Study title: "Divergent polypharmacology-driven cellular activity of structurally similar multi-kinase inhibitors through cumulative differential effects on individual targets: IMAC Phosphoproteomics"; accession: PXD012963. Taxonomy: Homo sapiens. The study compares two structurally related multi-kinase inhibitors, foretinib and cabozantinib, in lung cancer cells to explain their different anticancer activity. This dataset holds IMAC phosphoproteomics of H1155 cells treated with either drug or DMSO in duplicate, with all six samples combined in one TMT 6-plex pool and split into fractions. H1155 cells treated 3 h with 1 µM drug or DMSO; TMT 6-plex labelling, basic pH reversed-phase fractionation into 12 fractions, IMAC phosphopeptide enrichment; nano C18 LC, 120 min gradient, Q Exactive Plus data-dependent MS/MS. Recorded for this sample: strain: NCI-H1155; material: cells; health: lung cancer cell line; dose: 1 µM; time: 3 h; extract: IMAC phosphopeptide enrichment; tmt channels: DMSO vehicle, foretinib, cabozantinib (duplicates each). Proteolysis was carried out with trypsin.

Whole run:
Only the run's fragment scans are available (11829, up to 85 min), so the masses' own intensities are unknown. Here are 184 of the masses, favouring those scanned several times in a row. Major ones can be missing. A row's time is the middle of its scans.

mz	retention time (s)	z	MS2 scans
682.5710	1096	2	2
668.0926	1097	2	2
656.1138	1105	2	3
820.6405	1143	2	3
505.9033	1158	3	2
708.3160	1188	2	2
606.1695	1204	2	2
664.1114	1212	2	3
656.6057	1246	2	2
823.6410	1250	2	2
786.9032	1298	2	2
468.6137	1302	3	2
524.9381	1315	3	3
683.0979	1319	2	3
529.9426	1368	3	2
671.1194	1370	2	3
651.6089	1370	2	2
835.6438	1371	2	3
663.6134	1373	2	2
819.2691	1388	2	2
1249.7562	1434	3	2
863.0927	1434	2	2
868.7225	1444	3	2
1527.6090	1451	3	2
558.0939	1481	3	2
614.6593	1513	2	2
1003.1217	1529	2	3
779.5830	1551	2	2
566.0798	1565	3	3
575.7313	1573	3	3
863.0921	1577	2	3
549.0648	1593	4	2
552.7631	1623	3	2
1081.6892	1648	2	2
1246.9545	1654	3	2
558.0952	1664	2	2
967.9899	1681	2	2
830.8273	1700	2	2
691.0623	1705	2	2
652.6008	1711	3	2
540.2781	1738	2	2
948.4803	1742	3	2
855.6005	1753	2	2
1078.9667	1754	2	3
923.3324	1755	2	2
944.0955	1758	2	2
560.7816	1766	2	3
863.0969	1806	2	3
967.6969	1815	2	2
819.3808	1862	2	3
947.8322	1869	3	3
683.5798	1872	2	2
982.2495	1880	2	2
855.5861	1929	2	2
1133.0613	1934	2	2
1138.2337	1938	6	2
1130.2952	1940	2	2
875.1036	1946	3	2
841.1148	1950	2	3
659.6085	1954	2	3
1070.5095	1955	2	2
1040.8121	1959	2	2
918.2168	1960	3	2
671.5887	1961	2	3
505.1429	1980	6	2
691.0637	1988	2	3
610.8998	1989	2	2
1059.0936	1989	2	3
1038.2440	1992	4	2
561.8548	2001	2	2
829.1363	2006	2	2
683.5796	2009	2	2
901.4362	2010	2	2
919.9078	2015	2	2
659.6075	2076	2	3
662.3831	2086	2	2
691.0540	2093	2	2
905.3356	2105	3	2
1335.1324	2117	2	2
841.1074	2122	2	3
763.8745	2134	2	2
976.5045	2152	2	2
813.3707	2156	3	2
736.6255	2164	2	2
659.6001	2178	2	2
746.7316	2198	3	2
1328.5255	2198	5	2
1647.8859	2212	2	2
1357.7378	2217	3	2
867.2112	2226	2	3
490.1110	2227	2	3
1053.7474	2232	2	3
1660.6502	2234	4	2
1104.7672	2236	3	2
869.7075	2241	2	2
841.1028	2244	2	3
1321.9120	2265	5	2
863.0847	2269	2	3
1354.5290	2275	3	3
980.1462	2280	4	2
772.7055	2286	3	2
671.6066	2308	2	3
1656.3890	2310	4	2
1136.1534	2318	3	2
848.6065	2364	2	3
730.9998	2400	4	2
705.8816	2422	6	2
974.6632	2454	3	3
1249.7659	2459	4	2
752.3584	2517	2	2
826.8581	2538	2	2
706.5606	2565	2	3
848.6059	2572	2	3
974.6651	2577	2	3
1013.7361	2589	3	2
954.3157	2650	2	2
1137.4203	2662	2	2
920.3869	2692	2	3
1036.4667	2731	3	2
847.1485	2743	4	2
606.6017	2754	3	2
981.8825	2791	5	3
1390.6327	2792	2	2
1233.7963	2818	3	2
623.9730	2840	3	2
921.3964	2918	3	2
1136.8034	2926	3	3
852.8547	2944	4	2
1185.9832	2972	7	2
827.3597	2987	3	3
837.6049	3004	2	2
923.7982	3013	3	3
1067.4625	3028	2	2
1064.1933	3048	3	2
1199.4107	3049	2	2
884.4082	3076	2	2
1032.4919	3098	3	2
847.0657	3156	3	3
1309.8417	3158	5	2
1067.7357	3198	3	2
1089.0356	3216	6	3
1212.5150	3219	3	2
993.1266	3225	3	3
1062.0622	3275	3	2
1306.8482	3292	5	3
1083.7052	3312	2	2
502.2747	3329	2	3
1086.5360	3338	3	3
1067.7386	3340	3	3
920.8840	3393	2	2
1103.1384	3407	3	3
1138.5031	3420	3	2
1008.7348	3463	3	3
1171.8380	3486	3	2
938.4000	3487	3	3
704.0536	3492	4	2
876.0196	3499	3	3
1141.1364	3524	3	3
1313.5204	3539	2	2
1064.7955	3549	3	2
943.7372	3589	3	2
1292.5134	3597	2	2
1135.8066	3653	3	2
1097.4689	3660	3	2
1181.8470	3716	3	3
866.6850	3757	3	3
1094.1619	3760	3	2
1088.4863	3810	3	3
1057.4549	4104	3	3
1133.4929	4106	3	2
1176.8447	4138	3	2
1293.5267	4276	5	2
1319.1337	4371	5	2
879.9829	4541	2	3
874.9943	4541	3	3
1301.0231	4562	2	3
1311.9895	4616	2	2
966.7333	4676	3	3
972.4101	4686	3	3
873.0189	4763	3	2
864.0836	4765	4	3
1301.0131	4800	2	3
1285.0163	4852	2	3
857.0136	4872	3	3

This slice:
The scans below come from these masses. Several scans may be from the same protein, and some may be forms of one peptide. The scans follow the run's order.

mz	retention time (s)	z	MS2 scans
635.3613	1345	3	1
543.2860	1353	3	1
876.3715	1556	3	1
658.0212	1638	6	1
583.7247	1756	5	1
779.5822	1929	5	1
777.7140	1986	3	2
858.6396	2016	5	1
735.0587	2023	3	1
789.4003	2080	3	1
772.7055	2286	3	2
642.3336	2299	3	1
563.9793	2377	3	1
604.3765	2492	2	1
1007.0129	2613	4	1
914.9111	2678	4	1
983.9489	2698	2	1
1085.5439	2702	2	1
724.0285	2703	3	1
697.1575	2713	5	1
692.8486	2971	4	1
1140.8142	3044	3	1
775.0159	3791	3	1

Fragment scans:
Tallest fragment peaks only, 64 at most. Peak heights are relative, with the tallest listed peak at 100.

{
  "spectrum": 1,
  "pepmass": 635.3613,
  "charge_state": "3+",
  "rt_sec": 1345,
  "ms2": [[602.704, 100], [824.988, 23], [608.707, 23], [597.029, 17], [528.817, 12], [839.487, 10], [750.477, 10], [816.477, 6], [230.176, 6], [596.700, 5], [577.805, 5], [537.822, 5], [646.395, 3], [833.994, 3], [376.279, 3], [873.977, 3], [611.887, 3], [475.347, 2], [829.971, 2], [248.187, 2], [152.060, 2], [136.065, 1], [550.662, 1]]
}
Peak assignments: y1 at 376.28, y2 at 475.35, b5-98^2 at 528.82, b5^2 at 577.81, precursor-98^3 at 602.70, y6^2 at 611.89, y7-98^2 at 646.40, y4 at 750.48
Suggested sequence: [+229.1629]-ERS[+79.9663]K[+229.1629]DFQVK[+229.1629] (prob. 99%)

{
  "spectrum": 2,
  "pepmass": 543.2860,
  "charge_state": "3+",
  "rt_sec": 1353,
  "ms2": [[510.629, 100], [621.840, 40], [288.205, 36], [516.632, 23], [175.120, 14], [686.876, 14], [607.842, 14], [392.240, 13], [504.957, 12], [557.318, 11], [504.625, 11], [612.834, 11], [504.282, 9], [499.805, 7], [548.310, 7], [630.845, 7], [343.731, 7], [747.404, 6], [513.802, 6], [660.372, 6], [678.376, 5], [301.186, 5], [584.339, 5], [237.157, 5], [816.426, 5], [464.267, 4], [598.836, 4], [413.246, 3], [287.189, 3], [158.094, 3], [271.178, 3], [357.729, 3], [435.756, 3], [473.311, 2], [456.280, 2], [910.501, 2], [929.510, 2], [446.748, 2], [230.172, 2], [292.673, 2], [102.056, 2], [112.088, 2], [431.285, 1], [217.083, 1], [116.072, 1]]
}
Peak assignments: E immonium at 102.06, R-17 immonium at 112.09, y1-17 at 158.09, y1 at 175.12, whole tag at 230.17, b1 at 287.19, b4-17^2 at 292.67, b4^2 at 301.19, b5^2 at 357.73, b6-98^2 at 392.24, y4 at 504.28, precursor-98^3 at 510.63, b8-98^2 at 513.80, b9-98^2 at 557.32, b4-17 at 584.34, y6 at 747.40, y7-98 at 816.43, y8-98 at 929.51
Suggested sequence: [+229.1629]-GRSALS[+79.9663]RSSLER (prob. 60%); alternatively [+229.1629]-GRSALSRS[+79.9663]SLER (prob. 25%)
Same sequence; the site is what is uncertain.

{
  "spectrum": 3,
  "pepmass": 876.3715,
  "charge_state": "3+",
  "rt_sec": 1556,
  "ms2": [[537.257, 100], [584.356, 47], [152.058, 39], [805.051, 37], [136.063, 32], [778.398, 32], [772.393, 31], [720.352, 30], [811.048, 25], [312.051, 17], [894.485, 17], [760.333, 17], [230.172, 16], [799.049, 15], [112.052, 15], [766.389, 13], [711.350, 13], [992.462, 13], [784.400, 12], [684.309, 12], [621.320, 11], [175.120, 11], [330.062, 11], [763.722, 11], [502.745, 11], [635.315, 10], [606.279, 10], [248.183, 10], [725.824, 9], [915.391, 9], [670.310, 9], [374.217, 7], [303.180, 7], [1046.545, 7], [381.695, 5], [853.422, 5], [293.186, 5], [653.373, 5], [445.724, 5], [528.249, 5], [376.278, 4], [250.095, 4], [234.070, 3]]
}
Peak assignments: y1 at 175.12, whole tag at 230.17, y2 at 303.18, y3 at 374.22, b4^2 at 381.70, b5^2 at 445.72, b6^2 at 502.75, b7-98^2 at 537.26, y5 at 584.36, b3 at 606.28, b9-98^2 at 635.32, y6-98 at 653.37, b9^2 at 684.31, b10-18^2 at 725.82, y9-98 at 894.49, y9 at 992.46
Suggested sequence: [+229.1629]-C[+57.0215]TDRQNS[+79.9663]PVTS[+79.9663]PGSS[+79.9663]PLAQR (prob. 65%); alternatively [+229.1629]-C[+57.0215]TDRQNS[+79.9663]PVT[+79.9663]SPGSS[+79.9663]PLAQR (prob. 30%)
Same sequence; the site is what is uncertain.

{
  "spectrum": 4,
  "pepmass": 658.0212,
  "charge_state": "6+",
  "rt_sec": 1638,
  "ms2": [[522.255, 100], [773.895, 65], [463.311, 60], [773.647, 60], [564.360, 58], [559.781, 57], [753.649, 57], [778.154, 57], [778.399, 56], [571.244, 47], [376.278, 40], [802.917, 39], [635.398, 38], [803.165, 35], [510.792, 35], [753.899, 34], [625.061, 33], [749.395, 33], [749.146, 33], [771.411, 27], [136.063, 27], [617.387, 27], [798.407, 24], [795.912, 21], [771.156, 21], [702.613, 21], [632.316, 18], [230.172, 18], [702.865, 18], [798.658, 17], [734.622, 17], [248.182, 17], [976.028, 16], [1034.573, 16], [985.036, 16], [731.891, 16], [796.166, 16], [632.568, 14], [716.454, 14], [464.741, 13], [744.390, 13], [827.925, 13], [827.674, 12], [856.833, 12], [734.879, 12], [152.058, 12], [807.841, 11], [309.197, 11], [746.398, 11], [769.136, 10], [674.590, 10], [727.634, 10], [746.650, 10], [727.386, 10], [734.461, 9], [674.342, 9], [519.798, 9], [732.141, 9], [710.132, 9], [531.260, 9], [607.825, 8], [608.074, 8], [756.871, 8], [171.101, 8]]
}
Peak assignments: whole tag at 230.17, y4-18^2 at 309.20, y1 at 376.28, y2 at 463.31, b6-98^2 at 464.74, b7-98^2 at 522.26, y3 at 564.36, b7^2 at 571.24, y4-18 at 617.39, y4 at 635.40, y5-18 at 716.45, y5 at 734.46, b12-98^2 at 807.84, b12^2 at 856.83
Suggested sequence: [+229.1629]-ES[+79.9663]RQESDPEDDDVK[+229.1629]K[+229.1629]PALQSSVVATSK[+229.1629] as its M+1 isotope (prob. 50%); alternatively [+229.1629]-ESRQES[+79.9663]DPEDDDVK[+229.1629]K[+229.1629]PALQSSVVATSK[+229.1629] as its M+1 isotope (prob. 40%)
Same sequence; the site is what is uncertain.

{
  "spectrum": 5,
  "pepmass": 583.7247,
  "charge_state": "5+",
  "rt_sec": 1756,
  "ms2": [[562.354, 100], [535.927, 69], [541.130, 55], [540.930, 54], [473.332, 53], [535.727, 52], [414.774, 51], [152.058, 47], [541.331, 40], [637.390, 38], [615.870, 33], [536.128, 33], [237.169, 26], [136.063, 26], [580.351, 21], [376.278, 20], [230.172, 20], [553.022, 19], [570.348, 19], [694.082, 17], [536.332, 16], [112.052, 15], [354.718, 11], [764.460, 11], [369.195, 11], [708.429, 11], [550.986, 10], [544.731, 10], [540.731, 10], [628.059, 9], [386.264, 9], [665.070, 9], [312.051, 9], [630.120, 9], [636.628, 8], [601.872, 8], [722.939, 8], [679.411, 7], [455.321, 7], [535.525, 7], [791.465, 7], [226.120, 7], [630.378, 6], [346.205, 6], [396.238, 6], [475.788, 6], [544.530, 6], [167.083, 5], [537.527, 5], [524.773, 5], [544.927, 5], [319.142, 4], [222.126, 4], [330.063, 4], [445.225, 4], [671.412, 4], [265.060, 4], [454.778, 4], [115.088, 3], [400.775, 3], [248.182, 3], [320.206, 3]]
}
Peak assignments: whole tag at 230.17, y2^2 at 237.17, y4-98^2 at 320.21, y4^2 at 369.20, y1 at 376.28, b4^2 at 414.77, y2-18 at 455.32, y2 at 473.33, b10^3 at 562.35, b7^2 at 580.35, b8^2 at 615.87, b12^3 at 637.39
Suggested sequence: [+229.1629]-SGPK[+229.1629]PFSAPK[+229.1629]PQTS[+79.9663]PS[+79.9663]PK[+229.1629] (prob. 75%); alternatively [+229.1629]-SGPK[+229.1629]PFSAPK[+229.1629]PQT[+79.9663]SPS[+79.9663]PK[+229.1629] (prob. 10%)
Same sequence; the site is what is uncertain.

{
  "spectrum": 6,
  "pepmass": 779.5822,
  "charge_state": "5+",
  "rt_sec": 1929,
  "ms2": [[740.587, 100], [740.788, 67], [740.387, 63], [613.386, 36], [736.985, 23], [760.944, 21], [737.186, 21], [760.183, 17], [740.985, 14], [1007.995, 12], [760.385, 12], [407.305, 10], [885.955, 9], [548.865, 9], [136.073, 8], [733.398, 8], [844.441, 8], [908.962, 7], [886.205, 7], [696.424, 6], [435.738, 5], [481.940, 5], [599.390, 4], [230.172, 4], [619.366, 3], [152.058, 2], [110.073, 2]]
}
Peak assignments: H immonium at 110.07, whole tag at 230.17, b3^2 at 407.31, y5^2 at 435.74, y8^3 at 481.94, b6^2 at 548.87, b7^2 at 613.39, y3 at 619.37, b9-98^2 at 696.42, b10-98^2 at 760.94, y10^2 at 844.44, y11^2 at 908.96, y13-98^2 at 1008.00
Suggested sequence: [+229.1629]-LLK[+229.1629]PGEEPS[+79.9663]EYT[+79.9663]DEEDTK[+229.1629]DHNK[+229.1629]QD (prob. 75%); alternatively [+229.1629]-LLK[+229.1629]PGEEPS[+79.9663]EYTDEEDT[+79.9663]K[+229.1629]DHNK[+229.1629]QD (prob. 10%); alternatively [+229.1629]-LLK[+229.1629]PGEEPS[+79.9663]EY[+79.9663]TDEEDTK[+229.1629]DHNK[+229.1629]QD (prob. 5%)
Same sequence; the site is what is uncertain.

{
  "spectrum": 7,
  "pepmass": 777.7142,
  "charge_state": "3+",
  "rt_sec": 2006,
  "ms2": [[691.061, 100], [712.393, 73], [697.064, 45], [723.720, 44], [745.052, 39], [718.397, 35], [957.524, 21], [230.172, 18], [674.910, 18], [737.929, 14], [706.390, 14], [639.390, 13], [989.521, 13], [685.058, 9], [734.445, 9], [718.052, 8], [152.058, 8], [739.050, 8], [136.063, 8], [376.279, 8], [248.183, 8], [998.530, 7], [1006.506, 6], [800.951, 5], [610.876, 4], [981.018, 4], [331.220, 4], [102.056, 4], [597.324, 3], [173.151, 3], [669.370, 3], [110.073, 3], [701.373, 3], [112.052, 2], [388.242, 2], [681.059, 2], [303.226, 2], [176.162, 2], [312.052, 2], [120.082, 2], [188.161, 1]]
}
Peak assignments: E immonium at 102.06, F immonium at 120.08, whole tag at 230.17, a1 at 303.23, b1 at 331.22, y1 at 376.28, b2 at 388.24, y7^2 at 610.88, y8^2 at 639.39, y9^2 at 674.91, y5 at 734.45, y11-98^2 at 737.93, precursor-98^3 at 745.05
Suggested sequence: [+229.1629]-TGM[+15.9949]GS[+79.9663]GS[+79.9663]AGK[+229.1629]EGGPFK[+229.1629] (prob. 99%)

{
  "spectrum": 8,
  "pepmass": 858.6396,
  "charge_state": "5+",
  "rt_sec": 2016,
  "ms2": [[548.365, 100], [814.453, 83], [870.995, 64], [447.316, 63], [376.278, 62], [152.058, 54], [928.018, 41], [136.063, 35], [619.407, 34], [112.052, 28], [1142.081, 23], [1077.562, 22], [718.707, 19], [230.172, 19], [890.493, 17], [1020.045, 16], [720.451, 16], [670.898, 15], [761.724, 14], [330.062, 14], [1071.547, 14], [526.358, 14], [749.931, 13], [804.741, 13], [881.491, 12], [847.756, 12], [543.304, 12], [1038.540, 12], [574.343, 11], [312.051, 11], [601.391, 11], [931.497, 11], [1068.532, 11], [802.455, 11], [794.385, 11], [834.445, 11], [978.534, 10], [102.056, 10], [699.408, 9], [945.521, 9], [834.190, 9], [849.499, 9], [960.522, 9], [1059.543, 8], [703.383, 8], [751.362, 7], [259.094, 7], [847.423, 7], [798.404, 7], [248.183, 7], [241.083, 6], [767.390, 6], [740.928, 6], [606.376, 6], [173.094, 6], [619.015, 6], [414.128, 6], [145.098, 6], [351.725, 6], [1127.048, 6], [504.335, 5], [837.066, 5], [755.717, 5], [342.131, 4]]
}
Peak assignments: E immonium at 102.06, TA-28 internal at 145.10, TA internal at 173.09, whole tag at 230.17, EE-18 internal at 241.08, EE internal at 259.09, y5-18^2 at 351.73, y1 at 376.28, y2 at 447.32, b5^2 at 526.36, b10^3 at 543.30, y3 at 548.37, ESK[+229.1629] internal at 574.34, y4-18 at 601.39, b6^2 at 606.38, b12^3 at 619.02, y4 at 619.41, b7^2 at 670.90, b8^2 at 699.41, ESK[+229.1629]E internal at 703.38, y5 at 720.45, b9-18^2 at 740.93, b9^2 at 749.93, b15^3 at 751.36, b16^3 at 794.39, b10^2 at 814.45, b17^3 at 837.07, y6 at 849.50, b11^2 at 871.00, y12-18^2 at 881.49, y12^2 at 890.49, b12^2 at 928.02, y13-18^2 at 945.52, y7-18 at 960.52, y7 at 978.53, b14-98^2 at 1020.05, b15-98^2 at 1077.56, b16-98^2 at 1142.08
Suggested sequence: [+229.1629]-IK[+229.1629]TLHC[+57.0215]EGTEINS[+79.9663]DDEQESK[+229.1629]EVEETATAK[+229.1629] as its M+1 isotope (prob. 75%); alternatively [+229.1629]-IK[+229.1629]TLHC[+57.0215]EGTEINSDDEQES[+79.9663]K[+229.1629]EVEETATAK[+229.1629] as its M+1 isotope (prob. 20%)
Same sequence; the site is what is uncertain.

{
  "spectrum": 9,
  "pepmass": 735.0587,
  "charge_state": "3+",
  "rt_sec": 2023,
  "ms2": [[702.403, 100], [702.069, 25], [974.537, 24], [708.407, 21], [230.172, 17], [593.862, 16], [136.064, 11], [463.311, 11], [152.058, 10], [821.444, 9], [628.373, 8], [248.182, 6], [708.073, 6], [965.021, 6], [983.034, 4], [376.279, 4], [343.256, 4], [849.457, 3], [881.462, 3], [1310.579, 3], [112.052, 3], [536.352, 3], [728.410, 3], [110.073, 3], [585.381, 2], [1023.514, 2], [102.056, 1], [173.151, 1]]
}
Peak assignments: E immonium at 102.06, whole tag at 230.17, b1 at 343.26, y1 at 376.28, y2 at 463.31, b5^2 at 536.35, b3 at 585.38, b6^2 at 593.86, b7-98^2 at 628.37, precursor-98^3 at 702.07, y5-18 at 702.40, b9-98^2 at 728.41, b11-98^2 at 821.44, y6 at 849.46
Suggested sequence: [+229.1629]-LLEK[+229.1629]EDS[+79.9663]EAADSK[+229.1629] as its M+1 isotope (prob. 99%)

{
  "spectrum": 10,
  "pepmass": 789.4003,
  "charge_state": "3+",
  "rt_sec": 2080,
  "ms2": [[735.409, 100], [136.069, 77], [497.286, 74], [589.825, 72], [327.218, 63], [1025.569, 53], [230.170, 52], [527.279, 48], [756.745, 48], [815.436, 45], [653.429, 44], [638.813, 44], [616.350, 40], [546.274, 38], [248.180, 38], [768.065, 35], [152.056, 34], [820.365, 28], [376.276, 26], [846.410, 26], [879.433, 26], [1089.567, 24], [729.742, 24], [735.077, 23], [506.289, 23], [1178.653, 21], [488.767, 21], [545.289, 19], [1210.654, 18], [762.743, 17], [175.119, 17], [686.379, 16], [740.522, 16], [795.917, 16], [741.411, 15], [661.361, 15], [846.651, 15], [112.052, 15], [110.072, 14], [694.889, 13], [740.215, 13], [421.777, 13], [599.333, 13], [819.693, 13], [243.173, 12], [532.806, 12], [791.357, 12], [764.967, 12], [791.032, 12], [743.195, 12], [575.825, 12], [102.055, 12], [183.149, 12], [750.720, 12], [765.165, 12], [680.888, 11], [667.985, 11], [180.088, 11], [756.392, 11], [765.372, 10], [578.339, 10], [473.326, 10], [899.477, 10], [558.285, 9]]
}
Peak assignments: y1 at 175.12, whole tag at 230.17, b2^2 at 243.17, b4-98^2 at 327.22, b7-98^2 at 497.29, b8-98^2 at 532.81, y10^2 at 545.29, b7^2 at 546.27, b9-98^2 at 589.83, b9^2 at 638.81, b4-98 at 653.43, y6 at 661.36, b11-98^2 at 694.89, y8-64 at 815.44, y8 at 879.43, y10-64 at 1025.57, y10 at 1089.57, b9-98 at 1178.65, y12-64 at 1210.65
Suggested sequence: [+229.1629]-VRVS[+79.9663]PQDANPLM[+15.9949]ANGTLTR as its M+1 isotope (prob. 99%)

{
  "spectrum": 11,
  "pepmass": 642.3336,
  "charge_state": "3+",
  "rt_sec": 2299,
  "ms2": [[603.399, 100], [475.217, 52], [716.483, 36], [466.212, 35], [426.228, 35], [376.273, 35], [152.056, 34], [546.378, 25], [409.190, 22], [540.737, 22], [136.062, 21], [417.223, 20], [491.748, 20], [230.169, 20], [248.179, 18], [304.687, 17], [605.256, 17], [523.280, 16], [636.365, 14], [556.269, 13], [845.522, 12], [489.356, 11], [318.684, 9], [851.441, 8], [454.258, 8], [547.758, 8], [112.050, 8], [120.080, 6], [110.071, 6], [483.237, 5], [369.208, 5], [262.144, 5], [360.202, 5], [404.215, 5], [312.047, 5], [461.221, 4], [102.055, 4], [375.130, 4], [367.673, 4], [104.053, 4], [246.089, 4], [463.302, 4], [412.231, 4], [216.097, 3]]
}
Peak assignments: E immonium at 102.06, M immonium at 104.05, H immonium at 110.07, TN internal at 216.10, whole tag at 230.17, NM internal at 246.09, b3-98^2 at 262.14, b4-98^2 at 318.68, b4^2 at 367.67, b5-98^2 at 369.21, NME internal at 375.13, y1 at 376.27, b5-18^2 at 409.19, b6-98^2 at 426.23, b2 at 454.26, b6-18^2 at 466.21, b6^2 at 475.22, y2 at 489.36, b7-98^2 at 491.75, b3-98 at 523.28, b7^2 at 540.74, y3 at 546.38, b8-98^2 at 556.27, y4 at 603.40, b8^2 at 605.26, b4-98 at 636.37, y5 at 716.48, y6 at 845.52
Suggested sequence: [+229.1629]-SHS[+79.9663]ITNMEIGGLK[+229.1629] (prob. 80%); alternatively [+229.1629]-S[+79.9663]HSITNMEIGGLK[+229.1629] (prob. 15%)
Same sequence; the site is what is uncertain.

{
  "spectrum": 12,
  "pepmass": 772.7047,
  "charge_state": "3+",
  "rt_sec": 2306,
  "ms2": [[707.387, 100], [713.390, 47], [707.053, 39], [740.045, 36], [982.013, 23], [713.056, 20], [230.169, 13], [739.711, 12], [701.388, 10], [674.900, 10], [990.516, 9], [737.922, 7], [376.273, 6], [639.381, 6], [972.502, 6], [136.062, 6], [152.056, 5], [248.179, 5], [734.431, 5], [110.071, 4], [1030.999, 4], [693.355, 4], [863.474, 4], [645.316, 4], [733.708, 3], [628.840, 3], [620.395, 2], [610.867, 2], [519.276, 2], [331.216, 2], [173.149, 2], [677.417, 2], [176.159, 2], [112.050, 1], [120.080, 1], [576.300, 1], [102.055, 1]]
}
Peak assignments: E immonium at 102.06, F immonium at 120.08, whole tag at 230.17, b1 at 331.22, y1 at 376.27, b3 at 519.28, b4 at 576.30, y7^2 at 610.87, y3 at 620.40, y8^2 at 639.38, b5-98 at 645.32, y9^2 at 674.90, y4 at 677.42, y5 at 734.43, y11-98^2 at 737.92, precursor-98^3 at 739.71, precursor-98^3 iso1 at 740.05, y6 at 863.47
Suggested sequence: [+229.1629]-TGMGS[+79.9663]GS[+79.9663]AGK[+229.1629]EGGPFK[+229.1629] as its M+1 isotope (prob. 99%)

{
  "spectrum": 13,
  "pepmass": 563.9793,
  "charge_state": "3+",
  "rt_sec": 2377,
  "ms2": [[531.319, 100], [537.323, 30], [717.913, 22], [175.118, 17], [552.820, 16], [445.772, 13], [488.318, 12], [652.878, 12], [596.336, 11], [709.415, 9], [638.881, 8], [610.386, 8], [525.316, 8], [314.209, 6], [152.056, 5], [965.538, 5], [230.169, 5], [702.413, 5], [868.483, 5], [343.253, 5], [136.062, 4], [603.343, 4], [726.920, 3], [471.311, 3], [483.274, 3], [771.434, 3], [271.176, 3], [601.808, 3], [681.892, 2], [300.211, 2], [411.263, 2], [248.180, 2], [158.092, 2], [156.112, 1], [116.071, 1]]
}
Peak assignments: y1-17 at 158.09, y1 at 175.12, whole tag at 230.17, y2-17 at 271.18, b3^2 at 314.21, b1 at 343.25, b5^2 at 411.26, b6-98^2 at 445.77, b2 at 471.31, y9-98^2 at 483.27, y4 at 488.32, precursor-98^3 at 531.32, b8-98^2 at 552.82, b9-98^2 at 596.34, b8^2 at 601.81, y5 at 603.34, b3-17 at 610.39, b10-98^2 at 652.88, y6 at 702.41, b11-98^2 at 709.42, y7-98 at 771.43, y8-98 at 868.48, y9-98 at 965.54
Suggested sequence: [+229.1629]-LQRPPS[+79.9663]VDSIIR (prob. 99%)

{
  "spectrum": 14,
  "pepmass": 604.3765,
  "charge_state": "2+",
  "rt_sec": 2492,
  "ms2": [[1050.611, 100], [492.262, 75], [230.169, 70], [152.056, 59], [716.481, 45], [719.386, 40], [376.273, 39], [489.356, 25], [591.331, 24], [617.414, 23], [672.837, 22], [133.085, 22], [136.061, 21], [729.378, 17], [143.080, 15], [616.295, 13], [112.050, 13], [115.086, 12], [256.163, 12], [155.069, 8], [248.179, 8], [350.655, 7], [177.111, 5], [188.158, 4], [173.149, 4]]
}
Peak assignments: whole tag at 230.17, y1 at 376.27, y2 at 489.36, b3 at 591.33, y4 at 617.41, b5 at 719.39
Suggested sequence: [+229.1629]-TLM[+15.9949]GALK[+229.1629] (prob. 90%)

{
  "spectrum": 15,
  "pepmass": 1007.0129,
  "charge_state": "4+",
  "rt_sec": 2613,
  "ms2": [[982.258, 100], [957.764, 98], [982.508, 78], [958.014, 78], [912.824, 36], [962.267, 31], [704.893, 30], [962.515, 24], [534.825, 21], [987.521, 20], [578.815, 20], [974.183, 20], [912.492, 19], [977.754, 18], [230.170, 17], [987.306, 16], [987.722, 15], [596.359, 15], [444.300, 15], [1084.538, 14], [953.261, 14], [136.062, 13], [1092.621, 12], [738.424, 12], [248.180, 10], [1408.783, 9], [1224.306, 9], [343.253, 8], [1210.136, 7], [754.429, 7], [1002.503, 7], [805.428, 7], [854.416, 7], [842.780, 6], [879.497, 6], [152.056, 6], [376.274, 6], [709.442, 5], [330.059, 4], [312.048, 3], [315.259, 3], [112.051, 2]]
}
Peak assignments: whole tag at 230.17, a1 at 315.26, b1 at 343.25, y1 at 376.27, b2 at 444.30, y5^2 at 534.83, y3 at 596.36, y8^2 at 704.89, b5-98 at 709.44, y9^2 at 754.43, b12-98^2 at 879.50, y18^3 at 912.49, y18^3 iso1 at 912.82, y15^2 at 1084.54, y8 at 1408.78
Suggested sequence: [+229.1629]-LTPVS[+79.9663]LSNS[+79.9663]PIK[+229.1629]GADC[+57.0215]QEVPQDK[+229.1629]DGYK[+229.1629] as its M+2 isotope (prob. 60%); alternatively [+229.1629]-LTPVS[+79.9663]LS[+79.9663]NSPIK[+229.1629]GADC[+57.0215]QEVPQDK[+229.1629]DGYK[+229.1629] as its M+2 isotope (prob. 15%); alternatively [+229.1629]-LTPVSLS[+79.9663]NS[+79.9663]PIK[+229.1629]GADC[+57.0215]QEVPQDK[+229.1629]DGYK[+229.1629] as its M+2 isotope (prob. 10%)
Same sequence; the site is what is uncertain.

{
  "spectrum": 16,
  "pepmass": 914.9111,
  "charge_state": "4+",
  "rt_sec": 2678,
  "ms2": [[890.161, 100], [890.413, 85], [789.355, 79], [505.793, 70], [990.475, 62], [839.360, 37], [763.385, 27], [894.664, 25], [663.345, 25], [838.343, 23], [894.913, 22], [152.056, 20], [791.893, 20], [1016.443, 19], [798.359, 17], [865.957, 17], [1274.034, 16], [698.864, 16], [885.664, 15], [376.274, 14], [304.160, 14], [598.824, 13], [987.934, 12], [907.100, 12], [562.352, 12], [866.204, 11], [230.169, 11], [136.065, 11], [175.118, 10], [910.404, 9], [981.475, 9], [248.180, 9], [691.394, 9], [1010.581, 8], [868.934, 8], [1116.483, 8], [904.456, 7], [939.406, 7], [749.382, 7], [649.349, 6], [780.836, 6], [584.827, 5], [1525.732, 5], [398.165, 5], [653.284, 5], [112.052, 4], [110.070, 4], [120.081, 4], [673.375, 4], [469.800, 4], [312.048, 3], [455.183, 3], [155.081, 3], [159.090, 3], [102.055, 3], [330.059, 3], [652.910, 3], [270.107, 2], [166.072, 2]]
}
Peak assignments: E immonium at 102.06, F immonium at 120.08, GP internal at 155.08, W immonium at 159.09, y1 at 175.12, whole tag at 230.17, GPD internal at 270.11, y2 at 304.16, PGAGD internal at 398.17, PGAGDG internal at 455.18, b7^2 at 505.79, b9^2 at 598.82, y5 at 653.28, b10^2 at 663.35, b11^2 at 698.86, b12^2 at 763.39, y13-98^2 at 789.36, b13^2 at 791.89, y13^2 at 838.34, y6 at 839.36, b15^2 at 868.93, b16^2 at 904.46, y17-98^2 at 939.41, b18-18^2 at 981.48, y18-98^2 at 987.93, b18^2 at 990.48, b7 at 1010.58, y19-98^2 at 1016.44, y21-98^2 at 1116.48, y24-98^2 at 1274.03
Suggested sequence: [+229.1629]-LRELGPDGEEAEGPGAGDGPPRS[+79.9663]FDWGYEER as its M+2 isotope (prob. 90%)

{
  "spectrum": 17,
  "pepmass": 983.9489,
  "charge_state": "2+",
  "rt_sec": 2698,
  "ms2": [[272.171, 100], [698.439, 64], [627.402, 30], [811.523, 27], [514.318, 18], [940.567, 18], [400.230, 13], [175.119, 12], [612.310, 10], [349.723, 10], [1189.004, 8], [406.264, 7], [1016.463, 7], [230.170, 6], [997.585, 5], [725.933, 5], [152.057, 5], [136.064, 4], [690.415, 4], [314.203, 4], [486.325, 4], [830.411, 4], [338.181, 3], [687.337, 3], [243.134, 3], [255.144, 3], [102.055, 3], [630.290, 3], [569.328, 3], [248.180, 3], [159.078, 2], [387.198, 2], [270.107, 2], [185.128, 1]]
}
Peak assignments: -
Suggested sequence: no peptide assigned

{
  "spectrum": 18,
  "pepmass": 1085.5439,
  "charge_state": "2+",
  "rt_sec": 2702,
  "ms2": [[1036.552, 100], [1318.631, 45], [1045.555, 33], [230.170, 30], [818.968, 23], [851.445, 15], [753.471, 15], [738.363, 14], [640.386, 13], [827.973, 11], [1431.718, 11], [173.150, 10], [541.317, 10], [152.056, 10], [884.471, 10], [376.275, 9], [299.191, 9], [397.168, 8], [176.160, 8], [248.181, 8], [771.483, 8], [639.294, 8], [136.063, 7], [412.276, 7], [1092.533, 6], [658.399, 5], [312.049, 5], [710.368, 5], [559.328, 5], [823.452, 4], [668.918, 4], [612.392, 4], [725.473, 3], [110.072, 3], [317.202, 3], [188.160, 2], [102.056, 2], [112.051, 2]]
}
Peak assignments: E immonium at 102.06, whole tag at 230.17, b1 at 397.17, b2-98 at 412.28, b3-98 at 541.32, b3 at 639.29, b4-98 at 640.39, b8-98^2 at 668.92, a4 at 710.37, b4 at 738.36, b5-98 at 753.47, b11-98^2 at 818.97, a5 at 823.45, b5 at 851.45, PEK[+229.1629]AND internal at 884.47, y8 at 1092.53, y10 at 1318.63, y11 at 1431.72
Suggested sequence: [+229.1629]-S[+79.9663]LEVIPEK[+229.1629]ANDETGE as its M+1 isotope (prob. 99%)

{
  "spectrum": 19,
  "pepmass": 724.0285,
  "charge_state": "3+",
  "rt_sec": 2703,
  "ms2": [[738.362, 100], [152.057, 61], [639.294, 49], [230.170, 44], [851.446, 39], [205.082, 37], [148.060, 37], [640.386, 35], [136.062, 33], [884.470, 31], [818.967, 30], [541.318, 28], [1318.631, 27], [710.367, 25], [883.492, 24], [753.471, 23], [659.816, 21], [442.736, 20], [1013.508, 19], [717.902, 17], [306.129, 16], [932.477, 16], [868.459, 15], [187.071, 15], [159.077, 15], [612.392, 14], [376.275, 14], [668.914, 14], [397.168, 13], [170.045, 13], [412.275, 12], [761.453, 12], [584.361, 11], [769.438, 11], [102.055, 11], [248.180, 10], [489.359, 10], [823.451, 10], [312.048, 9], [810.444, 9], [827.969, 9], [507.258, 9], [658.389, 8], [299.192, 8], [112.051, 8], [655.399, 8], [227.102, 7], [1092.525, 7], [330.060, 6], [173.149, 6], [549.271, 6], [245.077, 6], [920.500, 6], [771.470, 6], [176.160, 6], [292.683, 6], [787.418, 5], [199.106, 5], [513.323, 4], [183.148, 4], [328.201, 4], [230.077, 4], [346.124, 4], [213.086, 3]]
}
Peak assignments: E immonium at 102.06, y1 at 148.06, TG internal at 159.08, y2-18 at 187.07, PE-28 internal at 199.11, y2 at 205.08, PE internal at 227.10, ND internal at 230.08, whole tag at 230.17, DE internal at 245.08, y3 at 306.13, DET internal at 346.12, b1 at 397.17, b2-98 at 412.28, b3-98 at 541.32, PEK[+229.1629] internal at 584.36, b3 at 639.29, b4-98 at 640.39, PEK[+229.1629]A internal at 655.40, y10^2 at 659.82, b8-98^2 at 668.91, a4 at 710.37, b8^2 at 717.90, b4 at 738.36, b5-98 at 753.47, b10-98^2 at 761.45, PEK[+229.1629]AN internal at 769.44, b10^2 at 810.44, b11-98^2 at 818.97, a5 at 823.45, b5 at 851.45, b12-98^2 at 883.49, PEK[+229.1629]AND internal at 884.47, b12^2 at 932.48, y8 at 1092.53, y10 at 1318.63
Suggested sequence: [+229.1629]-S[+79.9663]LEVIPEK[+229.1629]ANDETGE as its M+1 isotope (prob. 99%)

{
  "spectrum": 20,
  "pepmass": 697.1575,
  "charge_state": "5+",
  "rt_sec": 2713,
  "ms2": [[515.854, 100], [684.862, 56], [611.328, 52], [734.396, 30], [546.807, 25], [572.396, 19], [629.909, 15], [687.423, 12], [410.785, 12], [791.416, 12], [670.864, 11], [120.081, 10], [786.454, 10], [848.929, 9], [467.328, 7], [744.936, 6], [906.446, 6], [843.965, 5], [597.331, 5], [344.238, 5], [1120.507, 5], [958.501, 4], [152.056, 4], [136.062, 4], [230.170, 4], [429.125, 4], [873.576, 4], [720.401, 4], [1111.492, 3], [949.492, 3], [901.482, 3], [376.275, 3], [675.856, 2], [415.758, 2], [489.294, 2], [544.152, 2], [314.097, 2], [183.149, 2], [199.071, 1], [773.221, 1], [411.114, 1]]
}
Peak assignments: F immonium at 120.08, whole tag at 230.17, y5^3 at 344.24, y1 at 376.28, y3^2 at 410.79, b4^2 at 415.76, y4^2 at 467.33, b5^2 at 489.29, y5^2 at 515.85, b6^2 at 546.81, y6^2 at 572.40, b7^2 at 611.33, y7^2 at 629.91, b8-18^2 at 675.86, b8^2 at 684.86, y8^2 at 687.42, b9^2 at 734.40, y9^2 at 744.94, y10-98^2 at 786.45, b10^2 at 791.42, y11-98^2 at 843.97, b11^2 at 848.93, y12-98^2 at 901.48, b12^2 at 906.45, y13-98^2 at 958.50, b16-98^2 at 1120.51
Suggested sequence: [+229.1629]-K[+229.1629]GGEFDEFVNDDT[+79.9663]DDDLPISK[+229.1629]K[+229.1629] as its M+1 isotope (prob. 99%)

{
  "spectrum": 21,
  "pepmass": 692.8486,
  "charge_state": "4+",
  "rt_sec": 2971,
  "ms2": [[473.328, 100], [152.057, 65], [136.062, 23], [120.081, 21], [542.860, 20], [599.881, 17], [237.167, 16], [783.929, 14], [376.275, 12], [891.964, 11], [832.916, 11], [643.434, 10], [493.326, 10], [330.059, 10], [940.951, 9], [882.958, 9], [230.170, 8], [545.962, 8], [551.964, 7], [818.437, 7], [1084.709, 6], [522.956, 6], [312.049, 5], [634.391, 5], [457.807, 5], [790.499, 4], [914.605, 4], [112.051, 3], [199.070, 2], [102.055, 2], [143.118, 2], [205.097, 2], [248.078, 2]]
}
Peak assignments: E immonium at 102.06, F immonium at 120.08, FG internal at 205.10, whole tag at 230.17, y2^2 at 237.17, y1 at 376.28, b4^2 at 457.81, y2 at 473.33, b5^2 at 493.33, b6^2 at 542.86, b7^2 at 599.88, b8-98^2 at 634.39, y4 at 643.43, y5 at 790.50, b11-98^2 at 832.92, b4 at 914.61, b13-98^2 at 940.95, b6 at 1084.71
Suggested sequence: [+229.1629]-K[+229.1629]VVEAVNS[+79.9663]DS[+79.9663]DSEFGIPK[+229.1629] (prob. 85%); alternatively [+229.1629]-K[+229.1629]VVEAVNS[+79.9663]DSDS[+79.9663]EFGIPK[+229.1629] (prob. 10%)
Same sequence; the site is what is uncertain.

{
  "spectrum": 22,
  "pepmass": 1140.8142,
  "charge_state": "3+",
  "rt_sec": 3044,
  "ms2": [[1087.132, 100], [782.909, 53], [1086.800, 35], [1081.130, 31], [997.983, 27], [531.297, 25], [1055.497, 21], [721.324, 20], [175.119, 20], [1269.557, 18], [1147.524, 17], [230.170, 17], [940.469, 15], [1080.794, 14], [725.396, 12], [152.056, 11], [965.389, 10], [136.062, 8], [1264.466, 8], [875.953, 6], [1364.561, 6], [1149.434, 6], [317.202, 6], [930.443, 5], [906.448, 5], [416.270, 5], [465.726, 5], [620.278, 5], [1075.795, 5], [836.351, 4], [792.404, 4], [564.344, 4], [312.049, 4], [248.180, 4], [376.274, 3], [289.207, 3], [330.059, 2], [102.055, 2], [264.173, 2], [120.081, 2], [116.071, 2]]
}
Peak assignments: E immonium at 102.06, F immonium at 120.08, y1 at 175.12, whole tag at 230.17, a1 at 289.21, b1 at 317.20, b2 at 416.27, b3 at 531.30, y5-98 at 620.28, b8^2 at 725.40, b9^2 at 782.91, b5 at 792.40, b10^2 at 875.95, b6 at 906.45, b11^2 at 940.47, b12^2 at 997.98, b13^2 at 1055.50, b15-18^2 at 1147.52, b17-18^2 at 1269.56
Suggested sequence: [+229.1629]-SVDFNNWK[+229.1629]DWEDDSDEDM[+15.9949]S[+79.9663]NFDR (prob. 65%); alternatively [+229.1629]-SVDFNNWK[+229.1629]DWEDDS[+79.9663]DEDM[+15.9949]SNFDR (prob. 30%)
Same sequence; the site is what is uncertain.

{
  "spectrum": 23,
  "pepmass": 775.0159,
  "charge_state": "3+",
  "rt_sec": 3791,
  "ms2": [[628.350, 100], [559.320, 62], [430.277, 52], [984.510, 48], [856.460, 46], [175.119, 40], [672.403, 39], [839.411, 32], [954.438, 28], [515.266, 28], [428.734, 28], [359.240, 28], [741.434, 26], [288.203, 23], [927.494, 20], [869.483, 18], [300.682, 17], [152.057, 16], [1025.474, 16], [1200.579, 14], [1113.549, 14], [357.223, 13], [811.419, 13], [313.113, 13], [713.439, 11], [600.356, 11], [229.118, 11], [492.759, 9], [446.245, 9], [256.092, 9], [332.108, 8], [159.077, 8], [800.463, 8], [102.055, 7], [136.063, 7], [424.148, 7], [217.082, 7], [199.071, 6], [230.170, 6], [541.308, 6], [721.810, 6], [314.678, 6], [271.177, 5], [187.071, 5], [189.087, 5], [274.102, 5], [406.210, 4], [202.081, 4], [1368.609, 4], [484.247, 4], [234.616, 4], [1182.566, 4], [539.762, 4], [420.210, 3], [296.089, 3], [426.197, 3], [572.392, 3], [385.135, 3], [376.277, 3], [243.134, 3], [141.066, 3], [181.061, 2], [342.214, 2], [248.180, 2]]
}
Peak assignments: E immonium at 102.06, AS-18 internal at 141.07, AS internal at 159.08, y1 at 175.12, DA internal at 187.07, SE-28 internal at 189.09, SE-18 internal at 199.07, SE internal at 217.08, ID internal at 229.12, whole tag at 230.17, LE internal at 243.13, DAS-18 internal at 256.09, y2-17 at 271.18, DAS internal at 274.10, y2 at 288.20, SED internal at 332.11, y3-17 at 342.21, y3 at 359.24, y4 at 430.28, b2 at 446.25, y9-98^2 at 492.76, b3-98 at 515.27, y5-18 at 541.31, y5 at 559.32, b4-98 at 628.35, y6 at 672.40, b5-98 at 741.43, y7 at 800.46, a5 at 811.42, b5 at 839.41, b6-98 at 856.46, y8-98 at 869.48, b7-98 at 927.49, b6 at 954.44, y9-98 at 984.51, b7 at 1025.47, y10-98 at 1113.55, y11-98 at 1200.58
Suggested sequence: [+229.1629]-SES[+79.9663]LIDASEDS[+79.9663]QLEAAIR (prob. 98%)

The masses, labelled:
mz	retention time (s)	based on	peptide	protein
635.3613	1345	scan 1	[+229.1629]-ERS[+79.9663]K[+229.1629]DFQVK[+229.1629]	ZNF318
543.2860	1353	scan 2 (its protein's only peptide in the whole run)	[+229.1629]-GRSALS[+79.9663]RSSLER (site uncertain)	IGDCC4 (rests on one peptide)
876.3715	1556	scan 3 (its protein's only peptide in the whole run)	[+229.1629]-C[+57.0215]TDRQNS[+79.9663]PVTS[+79.9663]PGSS[+79.9663]PLAQR (site uncertain)	CBLB (rests on one peptide)
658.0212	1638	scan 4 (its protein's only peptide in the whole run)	[+229.1629]-ES[+79.9663]RQESDPEDDDVK[+229.1629]K[+229.1629]PALQSSVVATSK[+229.1629] as its M+1 isotope (site uncertain)	PNN (rests on one peptide)
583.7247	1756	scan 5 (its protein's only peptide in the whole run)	[+229.1629]-SGPK[+229.1629]PFSAPK[+229.1629]PQTS[+79.9663]PS[+79.9663]PK[+229.1629] (site uncertain)	CAP1 (rests on one peptide)
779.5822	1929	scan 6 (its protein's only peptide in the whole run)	[+229.1629]-LLK[+229.1629]PGEEPS[+79.9663]EYT[+79.9663]DEEDTK[+229.1629]DHNK[+229.1629]QD (site uncertain)	PGRMC2 (rests on one peptide)
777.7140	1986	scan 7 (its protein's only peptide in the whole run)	[+229.1629]-TGM[+15.9949]GS[+79.9663]GS[+79.9663]AGK[+229.1629]EGGPFK[+229.1629]	C2CD5 (rests on one peptide)
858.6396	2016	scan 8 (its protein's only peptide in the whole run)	[+229.1629]-IK[+229.1629]TLHC[+57.0215]EGTEINS[+79.9663]DDEQESK[+229.1629]EVEETATAK[+229.1629] as its M+1 isotope (site uncertain)	NCAPG (rests on one peptide)
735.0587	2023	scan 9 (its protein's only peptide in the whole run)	[+229.1629]-LLEK[+229.1629]EDS[+79.9663]EAADSK[+229.1629] as its M+1 isotope	CRYBG1 (rests on one peptide)
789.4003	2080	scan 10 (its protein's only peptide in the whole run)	[+229.1629]-VRVS[+79.9663]PQDANPLM[+15.9949]ANGTLTR as its M+1 isotope	CTNND1 (rests on one peptide)
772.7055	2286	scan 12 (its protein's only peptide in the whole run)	[+229.1629]-TGMGS[+79.9663]GS[+79.9663]AGK[+229.1629]EGGPFK[+229.1629] as its M+1 isotope	C2CD5 (rests on one peptide)
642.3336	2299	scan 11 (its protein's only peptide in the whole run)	[+229.1629]-SHS[+79.9663]ITNMEIGGLK[+229.1629] (site uncertain)	ERBIN (rests on one peptide)
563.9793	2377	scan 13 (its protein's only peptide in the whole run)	[+229.1629]-LQRPPS[+79.9663]VDSIIR	CSPP1 (rests on one peptide)
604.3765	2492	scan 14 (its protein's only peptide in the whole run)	[+229.1629]-TLM[+15.9949]GALK[+229.1629]	DNAH3 (rests on one peptide)
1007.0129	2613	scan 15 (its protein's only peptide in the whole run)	[+229.1629]-LTPVS[+79.9663]LSNS[+79.9663]PIK[+229.1629]GADC[+57.0215]QEVPQDK[+229.1629]DGYK[+229.1629] as its M+2 isotope (site uncertain)	ATRX (rests on one peptide)
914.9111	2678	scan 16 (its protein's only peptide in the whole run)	[+229.1629]-LRELGPDGEEAEGPGAGDGPPRS[+79.9663]FDWGYEER as its M+2 isotope	NELFE (rests on one peptide)
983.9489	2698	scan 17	unknown	-
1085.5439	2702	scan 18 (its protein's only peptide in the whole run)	[+229.1629]-S[+79.9663]LEVIPEK[+229.1629]ANDETGE as its M+1 isotope	PLCL2 (rests on one peptide)
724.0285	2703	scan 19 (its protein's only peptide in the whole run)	[+229.1629]-S[+79.9663]LEVIPEK[+229.1629]ANDETGE as its M+1 isotope	PLCL2 (rests on one peptide)
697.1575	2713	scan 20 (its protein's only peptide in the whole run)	[+229.1629]-K[+229.1629]GGEFDEFVNDDT[+79.9663]DDDLPISK[+229.1629]K[+229.1629] as its M+1 isotope	CTR9 (rests on one peptide)
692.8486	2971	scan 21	[+229.1629]-K[+229.1629]VVEAVNS[+79.9663]DS[+79.9663]DSEFGIPK[+229.1629] (site uncertain)	TOP2B
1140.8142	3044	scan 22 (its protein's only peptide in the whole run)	[+229.1629]-SVDFNNWK[+229.1629]DWEDDSDEDM[+15.9949]S[+79.9663]NFDR (site uncertain)	PTGES3 (rests on one peptide)
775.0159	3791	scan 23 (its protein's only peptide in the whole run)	[+229.1629]-SES[+79.9663]LIDASEDS[+79.9663]QLEAAIR	UBXN7 (rests on one peptide)